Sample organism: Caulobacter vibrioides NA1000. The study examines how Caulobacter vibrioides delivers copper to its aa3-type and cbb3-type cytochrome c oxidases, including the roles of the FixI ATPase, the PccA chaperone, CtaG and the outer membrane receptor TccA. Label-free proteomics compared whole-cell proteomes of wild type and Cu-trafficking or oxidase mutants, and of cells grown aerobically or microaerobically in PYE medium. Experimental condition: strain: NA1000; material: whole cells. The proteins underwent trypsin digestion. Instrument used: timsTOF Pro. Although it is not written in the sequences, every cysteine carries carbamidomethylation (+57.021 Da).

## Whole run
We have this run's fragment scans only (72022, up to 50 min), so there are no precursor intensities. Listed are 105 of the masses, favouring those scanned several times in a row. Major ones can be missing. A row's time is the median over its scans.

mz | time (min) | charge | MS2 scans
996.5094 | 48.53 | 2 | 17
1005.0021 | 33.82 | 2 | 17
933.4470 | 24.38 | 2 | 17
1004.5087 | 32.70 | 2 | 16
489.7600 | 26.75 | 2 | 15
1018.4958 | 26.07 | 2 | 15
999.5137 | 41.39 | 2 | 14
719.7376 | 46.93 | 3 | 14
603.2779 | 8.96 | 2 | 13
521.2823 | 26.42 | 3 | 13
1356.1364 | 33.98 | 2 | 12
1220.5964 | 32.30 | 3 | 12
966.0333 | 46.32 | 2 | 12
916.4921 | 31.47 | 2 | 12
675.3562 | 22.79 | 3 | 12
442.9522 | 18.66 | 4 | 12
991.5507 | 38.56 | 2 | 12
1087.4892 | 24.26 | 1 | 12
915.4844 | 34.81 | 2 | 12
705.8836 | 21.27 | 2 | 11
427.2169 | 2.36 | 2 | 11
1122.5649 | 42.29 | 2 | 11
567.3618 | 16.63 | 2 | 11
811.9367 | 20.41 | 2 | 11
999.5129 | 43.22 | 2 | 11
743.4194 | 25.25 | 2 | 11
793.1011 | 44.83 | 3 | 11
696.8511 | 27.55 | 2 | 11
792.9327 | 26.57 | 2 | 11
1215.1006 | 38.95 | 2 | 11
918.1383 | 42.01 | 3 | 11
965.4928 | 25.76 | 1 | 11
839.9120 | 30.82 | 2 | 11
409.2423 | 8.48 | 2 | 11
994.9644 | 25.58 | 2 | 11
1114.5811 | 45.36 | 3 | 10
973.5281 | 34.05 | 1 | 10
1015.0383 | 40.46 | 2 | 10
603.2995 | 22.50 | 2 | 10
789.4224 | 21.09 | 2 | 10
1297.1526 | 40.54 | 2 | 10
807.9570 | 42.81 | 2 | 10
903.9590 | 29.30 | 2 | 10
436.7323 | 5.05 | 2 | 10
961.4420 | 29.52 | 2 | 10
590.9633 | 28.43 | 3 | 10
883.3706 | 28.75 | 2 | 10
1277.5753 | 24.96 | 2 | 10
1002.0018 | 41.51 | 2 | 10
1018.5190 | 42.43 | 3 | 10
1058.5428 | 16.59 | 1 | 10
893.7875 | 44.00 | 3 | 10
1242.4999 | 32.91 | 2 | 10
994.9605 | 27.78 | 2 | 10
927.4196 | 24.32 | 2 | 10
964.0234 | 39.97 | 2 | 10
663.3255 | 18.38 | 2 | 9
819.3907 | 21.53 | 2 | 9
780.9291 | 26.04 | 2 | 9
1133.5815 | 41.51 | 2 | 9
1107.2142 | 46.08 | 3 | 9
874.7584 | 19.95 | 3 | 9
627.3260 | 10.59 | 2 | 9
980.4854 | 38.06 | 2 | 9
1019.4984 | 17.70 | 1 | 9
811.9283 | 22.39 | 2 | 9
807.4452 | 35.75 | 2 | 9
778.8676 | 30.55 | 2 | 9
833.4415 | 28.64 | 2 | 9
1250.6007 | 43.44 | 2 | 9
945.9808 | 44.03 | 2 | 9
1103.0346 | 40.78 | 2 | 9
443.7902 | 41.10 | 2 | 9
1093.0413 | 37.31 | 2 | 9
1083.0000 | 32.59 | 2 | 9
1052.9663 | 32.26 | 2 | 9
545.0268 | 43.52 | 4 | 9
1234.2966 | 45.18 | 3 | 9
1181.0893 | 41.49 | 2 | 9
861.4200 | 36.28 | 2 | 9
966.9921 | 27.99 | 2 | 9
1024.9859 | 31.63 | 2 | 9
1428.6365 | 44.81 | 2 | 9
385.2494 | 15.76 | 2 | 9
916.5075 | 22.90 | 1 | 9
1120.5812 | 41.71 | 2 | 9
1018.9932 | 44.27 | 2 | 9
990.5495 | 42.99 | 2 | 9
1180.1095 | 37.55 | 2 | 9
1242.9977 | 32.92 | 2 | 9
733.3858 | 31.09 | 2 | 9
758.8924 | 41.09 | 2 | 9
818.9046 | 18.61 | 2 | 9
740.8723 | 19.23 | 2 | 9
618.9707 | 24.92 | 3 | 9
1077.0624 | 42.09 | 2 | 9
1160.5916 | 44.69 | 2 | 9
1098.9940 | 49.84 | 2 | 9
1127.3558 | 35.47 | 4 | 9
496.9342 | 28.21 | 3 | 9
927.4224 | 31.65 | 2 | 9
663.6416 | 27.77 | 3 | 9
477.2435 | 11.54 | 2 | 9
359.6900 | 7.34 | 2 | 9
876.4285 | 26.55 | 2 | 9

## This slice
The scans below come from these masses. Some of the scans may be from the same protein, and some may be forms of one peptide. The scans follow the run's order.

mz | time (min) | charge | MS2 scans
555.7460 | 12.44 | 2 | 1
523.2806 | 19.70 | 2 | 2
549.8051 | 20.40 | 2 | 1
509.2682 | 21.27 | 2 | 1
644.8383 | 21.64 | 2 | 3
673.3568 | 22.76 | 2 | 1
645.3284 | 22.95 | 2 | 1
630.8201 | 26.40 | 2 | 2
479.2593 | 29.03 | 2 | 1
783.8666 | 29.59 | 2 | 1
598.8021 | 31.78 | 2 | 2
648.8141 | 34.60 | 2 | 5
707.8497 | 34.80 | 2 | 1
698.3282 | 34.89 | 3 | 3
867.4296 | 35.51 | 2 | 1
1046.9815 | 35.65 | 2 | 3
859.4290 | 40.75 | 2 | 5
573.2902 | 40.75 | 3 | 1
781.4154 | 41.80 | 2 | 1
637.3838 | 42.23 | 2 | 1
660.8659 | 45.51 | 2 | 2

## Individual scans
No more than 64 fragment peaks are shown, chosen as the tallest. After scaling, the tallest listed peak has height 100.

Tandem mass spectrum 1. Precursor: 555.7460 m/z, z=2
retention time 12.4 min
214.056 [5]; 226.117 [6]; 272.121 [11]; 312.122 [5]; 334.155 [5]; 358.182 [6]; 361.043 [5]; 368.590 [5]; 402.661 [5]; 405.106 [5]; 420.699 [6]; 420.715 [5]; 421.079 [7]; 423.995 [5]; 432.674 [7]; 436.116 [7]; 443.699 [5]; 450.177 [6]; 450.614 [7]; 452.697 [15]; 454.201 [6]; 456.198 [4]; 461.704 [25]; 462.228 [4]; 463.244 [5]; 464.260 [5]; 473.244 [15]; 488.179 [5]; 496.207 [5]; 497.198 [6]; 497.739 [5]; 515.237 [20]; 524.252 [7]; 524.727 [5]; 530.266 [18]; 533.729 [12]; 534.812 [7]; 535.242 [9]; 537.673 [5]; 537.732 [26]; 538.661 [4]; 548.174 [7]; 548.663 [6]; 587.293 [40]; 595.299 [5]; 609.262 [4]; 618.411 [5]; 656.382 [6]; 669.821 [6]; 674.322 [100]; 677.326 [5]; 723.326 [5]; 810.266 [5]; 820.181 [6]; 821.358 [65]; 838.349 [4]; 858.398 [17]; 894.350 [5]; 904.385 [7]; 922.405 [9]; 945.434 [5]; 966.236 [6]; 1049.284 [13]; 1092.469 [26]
Proposed peptide: STTM(ox)SGGGSGPR
Probability: 0.99
Protein: Lipoprotein (CCNA_01344, A0A0H3C7V0)
Fragment annotation: 473.244 y5 | 530.266 y6 | 587.293 y7 | 674.322 y8 | 821.358 y9 | 922.405 y10 | 461.704 y10++ | 402.661 y9-NH3++ | 904.385 y10-H2O | 452.697 y10-H2O++ | 272.121 b3-H2O

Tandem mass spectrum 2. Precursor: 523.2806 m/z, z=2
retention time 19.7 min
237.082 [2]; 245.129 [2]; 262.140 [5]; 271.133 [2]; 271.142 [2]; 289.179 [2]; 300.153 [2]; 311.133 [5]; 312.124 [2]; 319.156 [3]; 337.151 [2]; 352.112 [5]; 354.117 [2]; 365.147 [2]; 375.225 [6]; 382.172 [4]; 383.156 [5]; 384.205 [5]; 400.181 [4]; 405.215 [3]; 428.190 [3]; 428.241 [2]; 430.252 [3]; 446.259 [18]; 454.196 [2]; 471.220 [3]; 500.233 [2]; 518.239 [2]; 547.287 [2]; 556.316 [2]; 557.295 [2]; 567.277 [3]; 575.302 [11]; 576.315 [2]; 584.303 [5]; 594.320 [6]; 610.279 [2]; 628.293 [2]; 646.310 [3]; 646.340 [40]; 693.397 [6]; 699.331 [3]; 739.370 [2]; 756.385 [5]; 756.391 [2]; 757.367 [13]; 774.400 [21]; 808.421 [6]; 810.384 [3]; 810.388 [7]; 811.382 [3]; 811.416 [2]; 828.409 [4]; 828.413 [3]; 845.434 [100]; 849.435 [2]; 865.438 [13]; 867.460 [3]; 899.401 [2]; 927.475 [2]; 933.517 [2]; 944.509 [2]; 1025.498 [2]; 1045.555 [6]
Proposed peptide: TVAQAEALDK
Probability: 0.99
Protein: Adenylate kinase (adk, B8H4F5)
Fragment annotation: 262.140 y2 | 375.225 y3 | 446.259 y4 | 575.302 y5 | 646.340 y6 | 774.400 y7 | 845.434 y8 | 944.509 y9 | 557.295 y5-H2O | 756.391 y7-H2O | 757.367 y7-NH3 | 828.409 y8-NH3 | 927.475 y9-NH3 | 1045.555 prec | 271.142 int AQA | 400.181 int AQAE

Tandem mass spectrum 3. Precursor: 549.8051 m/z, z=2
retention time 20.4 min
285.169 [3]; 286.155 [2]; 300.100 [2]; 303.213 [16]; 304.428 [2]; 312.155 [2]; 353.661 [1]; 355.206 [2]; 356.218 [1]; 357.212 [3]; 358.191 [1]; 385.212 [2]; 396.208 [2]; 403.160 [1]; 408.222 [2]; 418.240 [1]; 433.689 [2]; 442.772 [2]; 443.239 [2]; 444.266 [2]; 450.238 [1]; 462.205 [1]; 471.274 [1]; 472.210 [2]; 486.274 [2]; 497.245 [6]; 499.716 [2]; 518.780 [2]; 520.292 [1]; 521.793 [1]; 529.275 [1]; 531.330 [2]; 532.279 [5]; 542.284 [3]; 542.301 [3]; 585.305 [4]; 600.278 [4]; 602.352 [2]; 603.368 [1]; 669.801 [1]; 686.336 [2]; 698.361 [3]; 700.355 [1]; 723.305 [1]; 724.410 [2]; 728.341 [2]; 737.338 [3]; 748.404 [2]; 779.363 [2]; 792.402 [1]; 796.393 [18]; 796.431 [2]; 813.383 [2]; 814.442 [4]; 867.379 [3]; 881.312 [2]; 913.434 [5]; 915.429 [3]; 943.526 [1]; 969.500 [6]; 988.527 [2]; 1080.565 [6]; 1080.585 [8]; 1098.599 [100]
Proposed peptide: QRPDLADKR
Probability: 0.95
Protein: HEAT repeat domain-containing protein (CCNA_02636, A0A0H3CB19)
Fragment annotation: 303.213 y2 | 418.240 y3 | 814.442 y7 | 285.169 b2 | 497.245 b4 | 796.393 b7 | 700.355 y6-NH3 | 796.431 y7-H2O | 779.363 b7-NH3 | 1098.599 prec

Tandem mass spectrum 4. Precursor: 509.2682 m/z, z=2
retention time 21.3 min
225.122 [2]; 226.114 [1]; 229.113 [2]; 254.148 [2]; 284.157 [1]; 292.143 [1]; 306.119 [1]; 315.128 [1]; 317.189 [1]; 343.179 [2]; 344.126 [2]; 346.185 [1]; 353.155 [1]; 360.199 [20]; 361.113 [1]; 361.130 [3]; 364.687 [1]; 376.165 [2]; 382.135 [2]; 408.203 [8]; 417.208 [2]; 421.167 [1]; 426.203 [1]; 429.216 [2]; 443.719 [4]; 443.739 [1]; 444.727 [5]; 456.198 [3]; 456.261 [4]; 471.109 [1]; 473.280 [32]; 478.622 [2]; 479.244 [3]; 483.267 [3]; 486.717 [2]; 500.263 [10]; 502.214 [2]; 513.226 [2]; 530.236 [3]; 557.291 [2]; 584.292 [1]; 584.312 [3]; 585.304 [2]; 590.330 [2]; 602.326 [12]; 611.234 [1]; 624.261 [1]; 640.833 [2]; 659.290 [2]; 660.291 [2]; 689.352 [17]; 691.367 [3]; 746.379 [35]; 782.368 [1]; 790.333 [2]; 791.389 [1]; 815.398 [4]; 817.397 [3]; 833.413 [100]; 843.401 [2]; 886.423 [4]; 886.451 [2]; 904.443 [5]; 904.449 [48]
Proposed peptide: IASGSELGQR
Probability: 0.99
Protein: Adenylate kinase (adk, B8H4F5)
Fragment annotation: 360.199 y3 | 473.280 y4 | 602.326 y5 | 689.352 y6 | 746.379 y7 | 833.413 y8 | 417.208 y8++ | 904.449 y9 | 456.261 y4-NH3 | 584.312 y5-H2O | 585.304 y5-NH3 | 364.687 y7-H2O++ | 815.398 y8-H2O | 408.203 y8-H2O++ | 443.719 y9-H2O++ | 254.148 b3-H2O | 500.263 prec-H2O++

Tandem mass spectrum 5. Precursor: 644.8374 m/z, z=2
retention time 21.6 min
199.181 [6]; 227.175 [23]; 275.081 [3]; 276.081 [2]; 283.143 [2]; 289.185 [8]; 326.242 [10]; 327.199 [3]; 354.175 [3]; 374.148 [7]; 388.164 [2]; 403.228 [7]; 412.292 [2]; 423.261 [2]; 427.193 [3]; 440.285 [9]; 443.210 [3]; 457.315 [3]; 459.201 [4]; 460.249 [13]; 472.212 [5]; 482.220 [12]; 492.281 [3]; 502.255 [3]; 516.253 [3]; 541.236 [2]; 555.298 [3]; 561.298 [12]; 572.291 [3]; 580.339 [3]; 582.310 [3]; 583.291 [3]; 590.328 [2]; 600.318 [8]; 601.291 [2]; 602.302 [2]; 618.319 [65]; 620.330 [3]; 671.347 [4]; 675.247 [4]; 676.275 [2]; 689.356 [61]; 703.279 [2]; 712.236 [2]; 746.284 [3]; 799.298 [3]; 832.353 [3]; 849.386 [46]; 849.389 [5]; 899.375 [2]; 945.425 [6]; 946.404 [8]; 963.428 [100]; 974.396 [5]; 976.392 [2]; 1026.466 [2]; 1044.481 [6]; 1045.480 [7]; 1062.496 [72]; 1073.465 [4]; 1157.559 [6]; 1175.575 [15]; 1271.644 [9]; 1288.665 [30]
Proposed peptide: ILVNCAGTGNAAK
Probability: 0.99
Protein: 3-hydroxyacyl CoA dehydrogenase (CCNA_00123, A0A0H3C4J0)
Fragment annotation: 289.185 y3 | 403.228 y4 | 460.249 y5 | 561.298 y6 | 618.319 y7 | 689.356 y8 | 849.389 y9 | 963.428 y10 | 482.220 y10++ | 1062.496 y11 | 1175.575 y12 | 227.175 b2 | 326.242 b3 | 440.285 b4 | 600.318 b5 | 671.347 b6 | 601.291 y7-NH3 | 832.353 y9-NH3 | 945.425 y10-H2O | 946.404 y10-NH3 | 1044.481 y11-H2O | 1045.480 y11-NH3 | 1157.559 y12-H2O | 423.261 b4-NH3 | 582.310 b5-H2O | 583.291 b5-NH3 | 199.181 a2 | 412.292 a4 | 1288.665 prec | 275.081 int NC | 327.199 int LVN | 374.148 int VNC

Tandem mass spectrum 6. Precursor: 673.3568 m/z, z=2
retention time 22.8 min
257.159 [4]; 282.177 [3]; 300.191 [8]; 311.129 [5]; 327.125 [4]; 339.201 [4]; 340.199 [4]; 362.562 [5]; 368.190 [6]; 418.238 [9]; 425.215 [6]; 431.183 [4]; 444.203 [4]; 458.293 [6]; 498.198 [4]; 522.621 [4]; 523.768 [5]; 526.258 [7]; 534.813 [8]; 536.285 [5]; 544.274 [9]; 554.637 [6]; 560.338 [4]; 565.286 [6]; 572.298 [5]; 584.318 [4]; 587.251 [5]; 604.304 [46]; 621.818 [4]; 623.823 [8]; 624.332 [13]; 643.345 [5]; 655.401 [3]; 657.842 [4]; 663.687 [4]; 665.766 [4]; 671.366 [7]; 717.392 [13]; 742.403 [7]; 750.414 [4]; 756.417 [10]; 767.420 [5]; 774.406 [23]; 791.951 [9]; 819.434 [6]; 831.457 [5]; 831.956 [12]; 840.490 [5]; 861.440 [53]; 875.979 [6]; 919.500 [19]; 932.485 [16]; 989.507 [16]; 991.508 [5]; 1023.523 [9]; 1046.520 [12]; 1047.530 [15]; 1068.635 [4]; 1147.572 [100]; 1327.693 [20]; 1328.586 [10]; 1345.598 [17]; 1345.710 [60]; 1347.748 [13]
Proposed peptide: VVTGGASGLGEATAR
Probability: 0.99
Protein: 3-hydroxyacyl CoA dehydrogenase (CCNA_00123, A0A0H3C4J0)
Fragment annotation: 418.238 y4 | 604.304 y6 | 717.392 y7 | 774.406 y8 | 861.440 y9 | 932.485 y10 | 989.507 y11 | 1046.520 y12 | 523.768 y12++ | 1147.572 y13 | 623.823 y14++ | 300.191 b3 | 572.298 b7 | 742.403 b9 | 565.286 y13-H2O++ | 282.177 b3-H2O | 339.201 b4-H2O | 1345.710 prec | 1047.530 y12 isotope

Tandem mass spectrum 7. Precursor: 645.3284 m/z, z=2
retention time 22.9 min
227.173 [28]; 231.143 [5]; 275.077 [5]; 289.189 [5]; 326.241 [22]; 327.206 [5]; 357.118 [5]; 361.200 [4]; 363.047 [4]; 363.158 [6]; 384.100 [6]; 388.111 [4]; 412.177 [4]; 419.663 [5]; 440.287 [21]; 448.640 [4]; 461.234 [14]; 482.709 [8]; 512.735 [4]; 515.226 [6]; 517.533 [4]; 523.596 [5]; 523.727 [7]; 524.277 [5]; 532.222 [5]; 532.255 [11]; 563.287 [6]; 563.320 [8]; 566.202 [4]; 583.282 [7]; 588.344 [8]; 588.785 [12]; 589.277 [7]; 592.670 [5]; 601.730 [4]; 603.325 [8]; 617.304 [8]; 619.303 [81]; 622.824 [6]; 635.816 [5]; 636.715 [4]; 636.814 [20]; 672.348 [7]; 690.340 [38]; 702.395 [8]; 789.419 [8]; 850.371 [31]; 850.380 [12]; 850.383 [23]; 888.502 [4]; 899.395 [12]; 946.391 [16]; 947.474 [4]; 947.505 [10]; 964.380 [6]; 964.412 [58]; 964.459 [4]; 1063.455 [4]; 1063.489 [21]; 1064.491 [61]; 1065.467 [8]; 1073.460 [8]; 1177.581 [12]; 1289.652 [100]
Against scan 5, this peptide measures about 0.98 Da heavier. Recurring here: scan 5's b2, b3, b4 and y3. Moved by the same mass: scan 5's y5 to 461.234, y7 to 619.303, y8 to 690.340, y9 to 850.371, y10 to 964.412.
Proposed peptide: ILVNCAGTGN(deam)AAK
Probability: 0.95
Protein: 3-hydroxyacyl CoA dehydrogenase (CCNA_00123, A0A0H3C4J0)
Fragment annotation: 289.189 y3 | 461.234 y5 | 619.303 y7 | 690.340 y8 | 850.371 y9 | 964.412 y10 | 482.709 y10++ | 1063.489 y11 | 588.785 y12++ | 227.173 b2 | 326.241 b3 | 440.287 b4 | 523.727 y11-NH3++ | 636.814 prec-NH3++ | 1289.652 prec

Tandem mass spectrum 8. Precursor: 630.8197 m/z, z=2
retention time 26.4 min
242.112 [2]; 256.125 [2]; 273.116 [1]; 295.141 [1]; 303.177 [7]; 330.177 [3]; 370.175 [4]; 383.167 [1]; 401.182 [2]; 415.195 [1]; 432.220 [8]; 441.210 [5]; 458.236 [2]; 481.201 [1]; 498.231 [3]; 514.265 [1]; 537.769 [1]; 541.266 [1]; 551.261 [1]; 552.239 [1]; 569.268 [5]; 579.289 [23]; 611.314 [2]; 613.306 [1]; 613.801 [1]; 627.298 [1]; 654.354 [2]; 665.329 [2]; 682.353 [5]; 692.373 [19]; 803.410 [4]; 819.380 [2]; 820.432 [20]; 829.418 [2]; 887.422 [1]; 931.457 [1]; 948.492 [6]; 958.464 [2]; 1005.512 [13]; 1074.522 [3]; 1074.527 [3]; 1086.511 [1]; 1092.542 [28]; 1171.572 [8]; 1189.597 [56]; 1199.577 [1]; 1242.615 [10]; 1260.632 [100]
Proposed peptide: unidentified

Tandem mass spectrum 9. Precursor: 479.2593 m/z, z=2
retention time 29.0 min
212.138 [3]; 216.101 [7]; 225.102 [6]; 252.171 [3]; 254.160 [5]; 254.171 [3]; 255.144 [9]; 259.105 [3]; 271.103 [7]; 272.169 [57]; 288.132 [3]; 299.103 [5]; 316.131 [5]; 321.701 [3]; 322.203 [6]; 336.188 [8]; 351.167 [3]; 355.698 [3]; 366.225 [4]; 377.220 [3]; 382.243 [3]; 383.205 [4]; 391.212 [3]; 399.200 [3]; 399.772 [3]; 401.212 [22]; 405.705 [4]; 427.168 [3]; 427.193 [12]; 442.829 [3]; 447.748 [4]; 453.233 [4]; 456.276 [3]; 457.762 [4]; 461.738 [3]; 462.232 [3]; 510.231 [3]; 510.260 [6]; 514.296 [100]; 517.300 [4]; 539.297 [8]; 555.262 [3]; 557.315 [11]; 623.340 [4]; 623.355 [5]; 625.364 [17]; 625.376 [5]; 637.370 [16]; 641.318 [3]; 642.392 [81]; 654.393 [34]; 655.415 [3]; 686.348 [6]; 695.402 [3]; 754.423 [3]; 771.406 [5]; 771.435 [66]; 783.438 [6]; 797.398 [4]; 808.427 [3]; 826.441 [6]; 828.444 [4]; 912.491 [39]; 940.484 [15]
Proposed peptide: ASERLERP
Probability: 0.75
Protein: Uncharacterized protein (CCNA_02372, A0A0H3CAA3), if the peptide is right
Fragment annotation: 272.169 y2 | 401.212 y3 | 514.296 y4 | 557.315 b5 | 686.348 b6 | 254.160 y2-H2O | 255.144 y2-NH3 | 383.205 y3-H2O | 391.212 y6-H2O++ | 427.193 b4-NH3 | 539.297 b5-H2O

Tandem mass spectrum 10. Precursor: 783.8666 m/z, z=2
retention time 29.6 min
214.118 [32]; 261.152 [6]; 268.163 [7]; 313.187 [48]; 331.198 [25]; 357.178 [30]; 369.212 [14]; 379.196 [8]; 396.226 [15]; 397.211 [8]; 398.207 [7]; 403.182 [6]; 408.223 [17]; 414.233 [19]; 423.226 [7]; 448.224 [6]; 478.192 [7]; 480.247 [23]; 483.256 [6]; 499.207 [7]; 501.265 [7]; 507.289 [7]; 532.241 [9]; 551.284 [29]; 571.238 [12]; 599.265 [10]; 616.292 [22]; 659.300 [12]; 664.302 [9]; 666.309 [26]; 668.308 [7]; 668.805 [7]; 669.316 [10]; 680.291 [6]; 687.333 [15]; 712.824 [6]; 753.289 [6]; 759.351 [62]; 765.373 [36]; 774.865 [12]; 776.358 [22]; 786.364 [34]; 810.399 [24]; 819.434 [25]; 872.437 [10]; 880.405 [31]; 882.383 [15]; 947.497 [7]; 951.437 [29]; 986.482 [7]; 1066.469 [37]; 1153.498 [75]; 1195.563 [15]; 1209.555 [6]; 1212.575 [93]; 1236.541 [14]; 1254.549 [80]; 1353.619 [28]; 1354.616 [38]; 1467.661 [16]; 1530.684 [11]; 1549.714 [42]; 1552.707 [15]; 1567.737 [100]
Proposed peptide: VNVTSDADVDAGFEK
Probability: 0.99
Protein: 3-hydroxyacyl CoA dehydrogenase (CCNA_00123, A0A0H3C4J0)
Fragment annotation: 423.226 y3 | 480.247 y4 | 551.284 y5 | 666.309 y6 | 765.373 y7 | 880.405 y8 | 951.437 y9 | 1066.469 y10 | 1153.498 y11 | 1254.549 y12 | 1353.619 y13 | 1467.661 y14 | 214.118 b2 | 313.187 b3 | 414.233 b4 | 501.265 b5 | 616.292 b6 | 687.333 b7 | 1236.541 y12-H2O | 668.308 y13-H2O++ | 668.805 y13-NH3++ | 396.226 b4-H2O | 397.211 b4-NH3 | 483.256 b5-H2O | 599.265 b6-NH3 | 669.316 b7-H2O | 774.865 prec-H2O++ | 403.182 int VTSD | 1354.616 y13 isotope

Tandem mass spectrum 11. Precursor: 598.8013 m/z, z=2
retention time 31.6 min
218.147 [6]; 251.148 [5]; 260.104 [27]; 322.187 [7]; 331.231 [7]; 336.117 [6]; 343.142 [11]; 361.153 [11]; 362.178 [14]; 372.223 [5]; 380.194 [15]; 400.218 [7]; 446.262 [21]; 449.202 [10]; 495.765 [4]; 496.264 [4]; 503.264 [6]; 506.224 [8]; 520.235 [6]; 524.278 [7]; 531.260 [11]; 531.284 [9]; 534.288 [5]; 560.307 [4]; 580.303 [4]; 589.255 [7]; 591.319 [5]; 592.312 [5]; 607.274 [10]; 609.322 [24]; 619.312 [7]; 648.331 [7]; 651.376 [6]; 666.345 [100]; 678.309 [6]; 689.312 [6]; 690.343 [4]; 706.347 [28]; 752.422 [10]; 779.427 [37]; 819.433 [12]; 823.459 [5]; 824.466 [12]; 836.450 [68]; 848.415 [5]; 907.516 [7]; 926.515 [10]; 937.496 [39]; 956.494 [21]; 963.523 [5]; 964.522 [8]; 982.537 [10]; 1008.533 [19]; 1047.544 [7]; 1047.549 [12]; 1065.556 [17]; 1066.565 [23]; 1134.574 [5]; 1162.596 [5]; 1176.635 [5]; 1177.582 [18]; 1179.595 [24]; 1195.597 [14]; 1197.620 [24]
Proposed peptide: MGATGLGYDIAK
Probability: 0.99
Protein: NAD(FAD)-utilizing dehydrogenase (CCNA_01545, A0A0H3C7P9)
Fragment annotation: 218.147 y2 | 331.231 y3 | 446.262 y4 | 609.322 y5 | 666.345 y6 | 779.427 y7 | 836.450 y8 | 937.496 y9 | 1008.533 y10 | 1065.556 y11 | 260.104 b3 | 361.153 b4 | 531.260 b6 | 591.319 y5-H2O | 648.331 y6-H2O | 495.765 y10-H2O++ | 1047.549 y11-H2O | 524.278 y11-H2O++ | 343.142 b4-H2O | 503.264 a6 | 336.117 int GYD | 449.202 int LGYD | 496.264 y10-H2O++ isotope

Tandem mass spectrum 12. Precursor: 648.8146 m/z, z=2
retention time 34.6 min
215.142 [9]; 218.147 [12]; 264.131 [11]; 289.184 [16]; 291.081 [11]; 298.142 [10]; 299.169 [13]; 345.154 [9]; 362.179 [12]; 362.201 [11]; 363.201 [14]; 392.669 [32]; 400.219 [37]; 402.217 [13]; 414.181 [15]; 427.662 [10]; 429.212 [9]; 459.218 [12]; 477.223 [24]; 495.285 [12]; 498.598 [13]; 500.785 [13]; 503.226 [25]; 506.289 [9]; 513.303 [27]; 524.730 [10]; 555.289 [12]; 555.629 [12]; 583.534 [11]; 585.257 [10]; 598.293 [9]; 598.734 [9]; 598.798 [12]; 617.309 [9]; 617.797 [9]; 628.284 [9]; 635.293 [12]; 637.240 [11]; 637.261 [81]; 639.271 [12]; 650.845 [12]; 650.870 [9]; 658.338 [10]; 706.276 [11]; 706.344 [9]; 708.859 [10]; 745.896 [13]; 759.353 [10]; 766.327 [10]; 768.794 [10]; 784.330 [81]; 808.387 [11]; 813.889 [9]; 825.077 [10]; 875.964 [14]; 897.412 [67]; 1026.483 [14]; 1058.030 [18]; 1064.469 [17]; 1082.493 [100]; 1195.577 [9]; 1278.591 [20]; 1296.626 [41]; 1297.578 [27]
Proposed peptide: TLGQLFCDGSAK
Probability: 0.99
Protein: NAD(FAD)-utilizing dehydrogenase (CCNA_01545, A0A0H3C7P9)
Fragment annotation: 362.201 y4 | 637.261 y6 | 784.330 y7 | 392.669 y7++ | 897.412 y8 | 1082.493 y10 | 1195.577 y11 | 598.293 y11++ | 215.142 b2 | 400.219 b4 | 513.303 b5 | 459.218 y5-H2O | 1296.626 prec | 299.169 int LGQ | 598.798 y11++ isotope

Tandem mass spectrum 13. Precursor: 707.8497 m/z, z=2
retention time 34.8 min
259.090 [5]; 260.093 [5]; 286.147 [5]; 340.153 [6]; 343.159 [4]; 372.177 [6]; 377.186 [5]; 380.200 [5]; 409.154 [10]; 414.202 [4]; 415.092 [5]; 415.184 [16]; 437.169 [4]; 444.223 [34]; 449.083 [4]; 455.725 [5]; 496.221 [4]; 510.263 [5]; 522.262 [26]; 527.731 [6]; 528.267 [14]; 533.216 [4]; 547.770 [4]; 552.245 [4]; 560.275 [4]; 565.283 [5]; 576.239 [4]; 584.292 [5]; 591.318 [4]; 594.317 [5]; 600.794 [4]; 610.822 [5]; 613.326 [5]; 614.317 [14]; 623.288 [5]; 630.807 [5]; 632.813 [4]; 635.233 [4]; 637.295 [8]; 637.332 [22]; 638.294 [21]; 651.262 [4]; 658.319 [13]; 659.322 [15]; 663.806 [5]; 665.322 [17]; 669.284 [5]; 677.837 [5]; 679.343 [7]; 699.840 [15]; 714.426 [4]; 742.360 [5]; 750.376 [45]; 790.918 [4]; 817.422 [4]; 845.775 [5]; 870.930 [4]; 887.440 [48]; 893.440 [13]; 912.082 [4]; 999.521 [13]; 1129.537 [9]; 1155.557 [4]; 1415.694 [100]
Proposed peptide: VGEEIHLDFEAR
Probability: 0.99
Protein: tRNA pseudouridine synthase A (truA, B8GYF0)
Fragment annotation: 522.262 y4 | 637.295 y5 | 750.376 y6 | 887.440 y7 | 444.223 y7++ | 565.283 y9++ | 658.319 y11++ | 415.184 b4 | 528.267 b5 | 665.322 b6 | 893.440 b8 | 510.263 b5-H2O | 637.332 a6 | 372.177 int EEI

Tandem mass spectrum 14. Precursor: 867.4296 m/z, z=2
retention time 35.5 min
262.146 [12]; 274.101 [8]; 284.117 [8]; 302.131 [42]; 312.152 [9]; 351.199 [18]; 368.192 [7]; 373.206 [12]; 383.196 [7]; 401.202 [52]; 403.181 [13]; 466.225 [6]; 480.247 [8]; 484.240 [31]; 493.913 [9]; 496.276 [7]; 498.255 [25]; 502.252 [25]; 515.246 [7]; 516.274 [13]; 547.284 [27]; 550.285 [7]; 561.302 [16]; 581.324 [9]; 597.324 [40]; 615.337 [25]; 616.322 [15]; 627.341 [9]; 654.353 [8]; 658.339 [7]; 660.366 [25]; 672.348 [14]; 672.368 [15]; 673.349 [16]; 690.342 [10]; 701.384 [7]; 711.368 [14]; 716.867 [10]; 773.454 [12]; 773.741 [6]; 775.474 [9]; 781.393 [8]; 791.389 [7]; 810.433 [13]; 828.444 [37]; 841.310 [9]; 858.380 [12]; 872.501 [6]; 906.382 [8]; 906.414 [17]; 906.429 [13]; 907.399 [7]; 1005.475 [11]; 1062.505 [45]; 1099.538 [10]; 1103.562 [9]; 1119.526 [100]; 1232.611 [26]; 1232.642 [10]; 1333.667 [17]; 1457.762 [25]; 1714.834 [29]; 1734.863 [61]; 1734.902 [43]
Proposed peptide: TAEVTLGGVDTEALDSR
Probability: 0.99
Protein: NAD(FAD)-utilizing dehydrogenase (CCNA_01545, A0A0H3C7P9)
Fragment annotation: 561.302 y5 | 690.342 y6 | 791.389 y7 | 906.414 y8 | 1005.475 y9 | 1062.505 y10 | 1119.526 y11 | 1232.611 y12 | 1333.667 y13 | 716.867 y14++ | 781.393 y15++ | 302.131 b3 | 401.202 b4 | 502.252 b5 | 615.337 b6 | 672.348 b7 | 828.444 b9 | 658.339 y13-H2O++ | 383.196 b4-H2O | 484.240 b5-H2O | 597.324 b6-H2O | 654.353 b7-H2O | 711.368 b8-H2O | 810.433 b9-H2O | 373.206 a4
Probable co-eluting peptide: SGEINGADDVLITEAAR, charge 2, m/z 865.93; its peaks: 274.101 b3 | 547.284 y5 | 660.366 y6 | 773.454 y7 | 1457.762 y14

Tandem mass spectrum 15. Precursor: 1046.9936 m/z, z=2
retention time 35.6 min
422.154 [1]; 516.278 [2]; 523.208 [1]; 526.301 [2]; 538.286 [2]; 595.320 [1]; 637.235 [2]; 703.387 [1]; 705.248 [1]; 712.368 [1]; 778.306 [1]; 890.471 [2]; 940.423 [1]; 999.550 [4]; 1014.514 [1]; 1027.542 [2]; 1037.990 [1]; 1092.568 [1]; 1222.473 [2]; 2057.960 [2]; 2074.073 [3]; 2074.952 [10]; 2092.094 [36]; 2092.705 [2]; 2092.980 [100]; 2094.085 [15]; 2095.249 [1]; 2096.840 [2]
Proposed peptide: CNFTNTGASIHNFLSANPK
Probability: 0.90
Protein: NAD(FAD)-utilizing dehydrogenase (CCNA_01545, A0A0H3C7P9)
Fragment annotation: 516.278 y5 | 890.471 y8 | 1027.542 y9 | 422.154 b3 | 637.235 b5 | 1037.990 prec-H2O++ | 2092.980 prec

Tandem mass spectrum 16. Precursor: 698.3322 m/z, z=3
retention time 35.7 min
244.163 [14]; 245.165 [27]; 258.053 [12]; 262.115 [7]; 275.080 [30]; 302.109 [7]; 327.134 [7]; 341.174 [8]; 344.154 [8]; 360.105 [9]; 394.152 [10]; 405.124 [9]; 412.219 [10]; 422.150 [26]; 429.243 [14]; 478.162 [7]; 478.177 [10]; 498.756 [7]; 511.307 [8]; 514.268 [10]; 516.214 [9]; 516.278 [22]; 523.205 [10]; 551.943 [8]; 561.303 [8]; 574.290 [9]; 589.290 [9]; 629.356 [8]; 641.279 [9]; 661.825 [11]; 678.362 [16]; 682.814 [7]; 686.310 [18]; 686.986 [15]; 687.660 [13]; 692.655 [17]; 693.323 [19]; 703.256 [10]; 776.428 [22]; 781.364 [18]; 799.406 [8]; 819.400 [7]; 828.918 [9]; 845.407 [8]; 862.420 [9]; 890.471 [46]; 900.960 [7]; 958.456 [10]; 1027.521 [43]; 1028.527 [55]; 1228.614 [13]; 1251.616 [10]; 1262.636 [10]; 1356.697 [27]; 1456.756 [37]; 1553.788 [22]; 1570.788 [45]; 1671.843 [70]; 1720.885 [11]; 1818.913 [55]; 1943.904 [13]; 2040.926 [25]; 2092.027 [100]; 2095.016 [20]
The same neutral mass as scan 15, in a different charge state and at about the same time. The peaks in common include that scan's b3, y5, y8 and y9.
Proposed peptide: CNFTNTGASIHNFLSANPK
Probability: 0.99
Protein: NAD(FAD)-utilizing dehydrogenase (CCNA_01545, A0A0H3C7P9)
Fragment annotation: 244.163 y2 | 429.243 y4 | 516.278 y5 | 629.356 y6 | 776.428 y7 | 890.471 y8 | 1027.521 y9 | 514.268 y9++ | 678.362 y13++ | 1456.756 y14 | 1570.788 y15 | 1671.843 y16 | 1818.913 y17 | 275.080 b2 | 422.150 b3 | 523.205 b4 | 412.219 y4-NH3 | 1553.788 y15-NH3 | 900.960 y17-H2O++ | 958.456 y18-NH3++ | 258.053 b2-NH3 | 405.124 b3-NH3 | 394.152 a3 | 692.655 prec-NH3+++ | 344.154 int NTGA | 1028.527 y9 isotope

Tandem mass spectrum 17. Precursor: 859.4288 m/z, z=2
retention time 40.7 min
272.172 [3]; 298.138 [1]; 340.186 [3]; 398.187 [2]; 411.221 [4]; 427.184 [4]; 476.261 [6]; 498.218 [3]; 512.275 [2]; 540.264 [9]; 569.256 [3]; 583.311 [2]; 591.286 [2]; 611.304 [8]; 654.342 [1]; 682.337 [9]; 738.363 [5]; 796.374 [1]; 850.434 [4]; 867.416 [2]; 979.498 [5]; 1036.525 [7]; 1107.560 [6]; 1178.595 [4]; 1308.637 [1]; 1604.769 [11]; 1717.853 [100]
Proposed peptide: LPEAEAAGGAIFDGFPR
Probability: 0.99
Protein: Adenylate kinase (adk, B8H4F5)
Fragment annotation: 272.172 y2 | 476.261 y4 | 591.286 y5 | 738.363 y6 | 979.498 y9 | 1036.525 y10 | 1107.560 y11 | 1178.595 y12 | 1604.769 y16 | 340.186 b3 | 411.221 b4 | 540.264 b5 | 611.304 b6 | 682.337 b7 | 796.374 b9 | 867.416 b10 | 583.311 a6 | 654.342 a7 | 850.434 prec-H2O++ | 1717.853 prec | 298.138 int PEA | 427.184 int PEAE | 498.218 int PEAEA | 569.256 int PEAEAA

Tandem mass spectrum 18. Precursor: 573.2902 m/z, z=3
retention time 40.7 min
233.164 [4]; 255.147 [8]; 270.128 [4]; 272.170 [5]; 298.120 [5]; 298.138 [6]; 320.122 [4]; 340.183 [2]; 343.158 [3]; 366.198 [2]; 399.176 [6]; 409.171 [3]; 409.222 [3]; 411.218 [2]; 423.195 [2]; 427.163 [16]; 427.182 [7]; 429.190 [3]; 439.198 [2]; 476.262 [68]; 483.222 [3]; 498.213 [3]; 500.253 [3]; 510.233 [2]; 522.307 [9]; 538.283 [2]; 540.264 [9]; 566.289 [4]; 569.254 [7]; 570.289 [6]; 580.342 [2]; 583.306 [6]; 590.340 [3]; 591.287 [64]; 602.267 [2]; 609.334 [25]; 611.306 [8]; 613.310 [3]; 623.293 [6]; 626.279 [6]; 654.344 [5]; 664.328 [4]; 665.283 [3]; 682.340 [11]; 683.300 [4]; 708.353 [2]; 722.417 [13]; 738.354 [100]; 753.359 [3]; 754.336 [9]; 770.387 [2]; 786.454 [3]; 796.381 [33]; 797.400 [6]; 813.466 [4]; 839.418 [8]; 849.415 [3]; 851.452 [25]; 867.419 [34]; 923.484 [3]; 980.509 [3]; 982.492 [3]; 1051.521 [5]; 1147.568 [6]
Same neutral mass as scan 17, in a different charge state and at about the same time. The peaks in common include that scan's b6, b7, b9, b10, y2, y4, y5 and y6.
Proposed peptide: LPEAEAAGGAIFDGFPR
Probability: 0.99
Protein: Adenylate kinase (adk, B8H4F5)
Fragment annotation: 272.170 y2 | 476.262 y4 | 591.287 y5 | 738.354 y6 | 851.452 y7 | 340.183 b3 | 411.218 b4 | 540.264 b5 | 611.306 b6 | 682.340 b7 | 796.381 b9 | 867.419 b10 | 980.509 b11 | 255.147 y2-NH3 | 664.328 b7-H2O | 849.415 b10-H2O | 583.306 a6 | 654.344 a7 | 839.418 a10 | 298.138 int PEA | 320.122 int FDG | 343.158 int AEAA | 427.182 int PEAE | 569.254 int PEAEAA

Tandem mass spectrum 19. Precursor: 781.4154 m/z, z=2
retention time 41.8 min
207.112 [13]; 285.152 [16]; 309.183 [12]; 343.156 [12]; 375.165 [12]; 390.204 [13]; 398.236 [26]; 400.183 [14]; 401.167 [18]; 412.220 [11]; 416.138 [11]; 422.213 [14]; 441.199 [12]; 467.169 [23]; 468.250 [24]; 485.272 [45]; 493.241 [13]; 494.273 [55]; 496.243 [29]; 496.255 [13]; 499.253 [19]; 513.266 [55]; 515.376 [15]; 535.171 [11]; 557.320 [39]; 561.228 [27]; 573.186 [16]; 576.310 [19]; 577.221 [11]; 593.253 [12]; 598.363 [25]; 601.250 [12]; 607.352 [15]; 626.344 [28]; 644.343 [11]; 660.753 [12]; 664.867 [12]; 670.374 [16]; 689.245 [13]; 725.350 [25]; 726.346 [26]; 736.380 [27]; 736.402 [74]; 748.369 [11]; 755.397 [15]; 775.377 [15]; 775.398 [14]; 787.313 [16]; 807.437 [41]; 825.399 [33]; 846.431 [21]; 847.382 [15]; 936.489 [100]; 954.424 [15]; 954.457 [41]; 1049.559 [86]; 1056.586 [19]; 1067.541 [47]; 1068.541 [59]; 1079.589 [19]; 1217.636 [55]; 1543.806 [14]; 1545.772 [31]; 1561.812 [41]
Proposed peptide: LDNGLIEAEITFAR
Probability: 0.85
Not ruled out: LDNGLLEAEITFAR (prob. 0.10)
Protein: Type II secretion pathway protein M (CCNA_00181, A0A0H3C2Y8)
Fragment annotation (first sequence): 494.273 y4 | 607.352 y5 | 736.402 y6 | 807.437 y7 | 936.489 y8 | 1049.559 y9 | 343.156 b3 | 400.183 b4 | 513.266 b5 | 626.344 b6 | 755.397 b7 | 1068.541 b10 | 496.243 b5-NH3 | 485.272 a5 | 1561.812 prec | 398.236 int NGLI

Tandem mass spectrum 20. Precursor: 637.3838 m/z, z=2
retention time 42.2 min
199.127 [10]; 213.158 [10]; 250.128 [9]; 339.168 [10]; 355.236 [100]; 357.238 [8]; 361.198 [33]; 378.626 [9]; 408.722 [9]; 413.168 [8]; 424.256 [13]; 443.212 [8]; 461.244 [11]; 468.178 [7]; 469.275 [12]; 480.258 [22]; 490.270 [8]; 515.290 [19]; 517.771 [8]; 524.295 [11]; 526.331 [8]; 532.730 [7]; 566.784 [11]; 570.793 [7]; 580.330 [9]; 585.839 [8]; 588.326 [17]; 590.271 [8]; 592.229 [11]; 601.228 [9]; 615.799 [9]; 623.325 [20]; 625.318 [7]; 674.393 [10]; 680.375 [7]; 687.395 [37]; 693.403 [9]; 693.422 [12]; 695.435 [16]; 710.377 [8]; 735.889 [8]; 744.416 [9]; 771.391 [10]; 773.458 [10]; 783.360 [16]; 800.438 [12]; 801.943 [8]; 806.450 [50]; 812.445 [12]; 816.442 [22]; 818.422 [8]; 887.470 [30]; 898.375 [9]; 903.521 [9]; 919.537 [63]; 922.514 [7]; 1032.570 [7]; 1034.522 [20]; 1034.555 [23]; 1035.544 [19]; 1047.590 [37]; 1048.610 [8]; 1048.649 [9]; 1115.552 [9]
Proposed peptide: IIQINLVGTFR
Probability: 0.99
Protein: 3-hydroxyacyl CoA dehydrogenase (CCNA_00123, A0A0H3C4J0)
Fragment annotation: 480.258 y4 | 806.450 y7 | 919.537 y8 | 1047.590 y9 | 524.295 y9++ | 355.236 b3 | 695.435 b6 | 674.393 y6-H2O | 515.290 y9-H2O++ | 469.275 int IQIN

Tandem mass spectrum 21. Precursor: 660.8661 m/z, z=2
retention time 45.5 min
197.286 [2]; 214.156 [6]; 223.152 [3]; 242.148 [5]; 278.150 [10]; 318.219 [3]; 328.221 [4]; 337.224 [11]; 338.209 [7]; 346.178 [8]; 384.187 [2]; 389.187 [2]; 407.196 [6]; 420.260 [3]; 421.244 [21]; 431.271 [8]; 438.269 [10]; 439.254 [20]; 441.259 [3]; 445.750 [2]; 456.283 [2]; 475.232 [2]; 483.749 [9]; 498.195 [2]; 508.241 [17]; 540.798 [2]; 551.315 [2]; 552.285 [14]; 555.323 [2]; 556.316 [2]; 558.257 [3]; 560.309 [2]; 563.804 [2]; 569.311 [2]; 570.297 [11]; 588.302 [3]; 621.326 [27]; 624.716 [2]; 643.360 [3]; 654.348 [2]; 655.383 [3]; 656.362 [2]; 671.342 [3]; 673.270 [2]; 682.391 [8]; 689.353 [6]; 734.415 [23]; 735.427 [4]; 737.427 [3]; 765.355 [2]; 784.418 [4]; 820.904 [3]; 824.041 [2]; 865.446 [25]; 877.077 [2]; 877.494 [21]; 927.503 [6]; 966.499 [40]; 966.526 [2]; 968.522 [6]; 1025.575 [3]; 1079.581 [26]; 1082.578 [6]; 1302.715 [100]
Proposed peptide: QIITMLLTEMK
Probability: 0.99
Protein: NAD(FAD)-utilizing dehydrogenase (CCNA_01545, A0A0H3C7P9)
Fragment annotation: 278.150 y2 | 407.196 y3 | 508.241 y4 | 621.326 y5 | 734.415 y6 | 865.446 y7 | 966.499 y8 | 483.749 y8++ | 1079.581 y9 | 242.148 b2 | 456.283 b4 | 389.187 y3-H2O | 475.232 y8-NH3++ | 337.224 b3-H2O | 338.209 b3-NH3 | 438.269 b4-H2O | 439.254 b4-NH3 | 569.311 b5-H2O | 570.297 b5-NH3 | 682.391 b6-H2O | 1025.575 b9-H2O | 214.156 a2 | 328.221 int IIT | 346.178 int ITM

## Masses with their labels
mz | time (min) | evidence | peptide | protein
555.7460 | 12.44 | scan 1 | STTM(ox)SGGGSGPR | Lipoprotein (A0A0H3C7V0)
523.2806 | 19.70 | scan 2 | TVAQAEALDK | adk
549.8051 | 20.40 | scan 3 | QRPDLADKR | HEAT repeat domain-containing protein (A0A0H3CB19)
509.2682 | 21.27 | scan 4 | IASGSELGQR | adk
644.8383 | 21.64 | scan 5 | ILVNCAGTGNAAK | 3-hydroxyacyl CoA dehydrogenase (A0A0H3C4J0)
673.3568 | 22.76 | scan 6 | VVTGGASGLGEATAR | 3-hydroxyacyl CoA dehydrogenase (A0A0H3C4J0)
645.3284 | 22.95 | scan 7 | ILVNCAGTGN(deam)AAK | 3-hydroxyacyl CoA dehydrogenase (A0A0H3C4J0)
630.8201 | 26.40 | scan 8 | not assigned | -
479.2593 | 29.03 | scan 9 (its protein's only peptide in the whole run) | ASERLERP (uncertain) | Uncharacterized protein (A0A0H3CAA3), if the peptide is right (rests on one peptide)
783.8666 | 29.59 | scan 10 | VNVTSDADVDAGFEK | 3-hydroxyacyl CoA dehydrogenase (A0A0H3C4J0)
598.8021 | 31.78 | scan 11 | MGATGLGYDIAK | NAD(FAD)-utilizing dehydrogenase (A0A0H3C7P9)
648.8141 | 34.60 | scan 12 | TLGQLFCDGSAK | NAD(FAD)-utilizing dehydrogenase (A0A0H3C7P9)
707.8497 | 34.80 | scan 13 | VGEEIHLDFEAR | truA
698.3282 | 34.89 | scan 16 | CNFTNTGASIHNFLSANPK | NAD(FAD)-utilizing dehydrogenase (A0A0H3C7P9)
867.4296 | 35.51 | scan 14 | TAEVTLGGVDTEALDSR | NAD(FAD)-utilizing dehydrogenase (A0A0H3C7P9)
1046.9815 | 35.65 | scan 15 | CNFTNTGASIHNFLSANPK | NAD(FAD)-utilizing dehydrogenase (A0A0H3C7P9)
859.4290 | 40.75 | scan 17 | LPEAEAAGGAIFDGFPR | adk
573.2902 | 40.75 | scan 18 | LPEAEAAGGAIFDGFPR | adk
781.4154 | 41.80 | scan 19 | LDNGLIEAEITFAR | Type II secretion pathway protein M (A0A0H3C2Y8)
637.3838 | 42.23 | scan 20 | IIQINLVGTFR | 3-hydroxyacyl CoA dehydrogenase (A0A0H3C4J0)
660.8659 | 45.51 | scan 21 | QIITMLLTEMK | NAD(FAD)-utilizing dehydrogenase (A0A0H3C7P9)

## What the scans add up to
- Scans 2, 4, 17 and 18: 3 peptides of Adenylate kinase (adk, B8H4F5). These scans cover residues 39-48 and 72-98 of its 191 residues.
- Scans 5, 6, 7, 10 and 20: 4 peptides of 3-hydroxyacyl CoA dehydrogenase (CCNA_00123, A0A0H3C4J0). These scans cover residues 10-24, 57-71, 81-93 and 115-125 of its 260 residues.
- Scans 11, 12, 14, 15, 16 and 21: 5 peptides of NAD(FAD)-utilizing dehydrogenase (CCNA_01545, A0A0H3C7P9). These scans cover residues 50-68, 97-119, 167-178 and 335-351 of its 393 residues.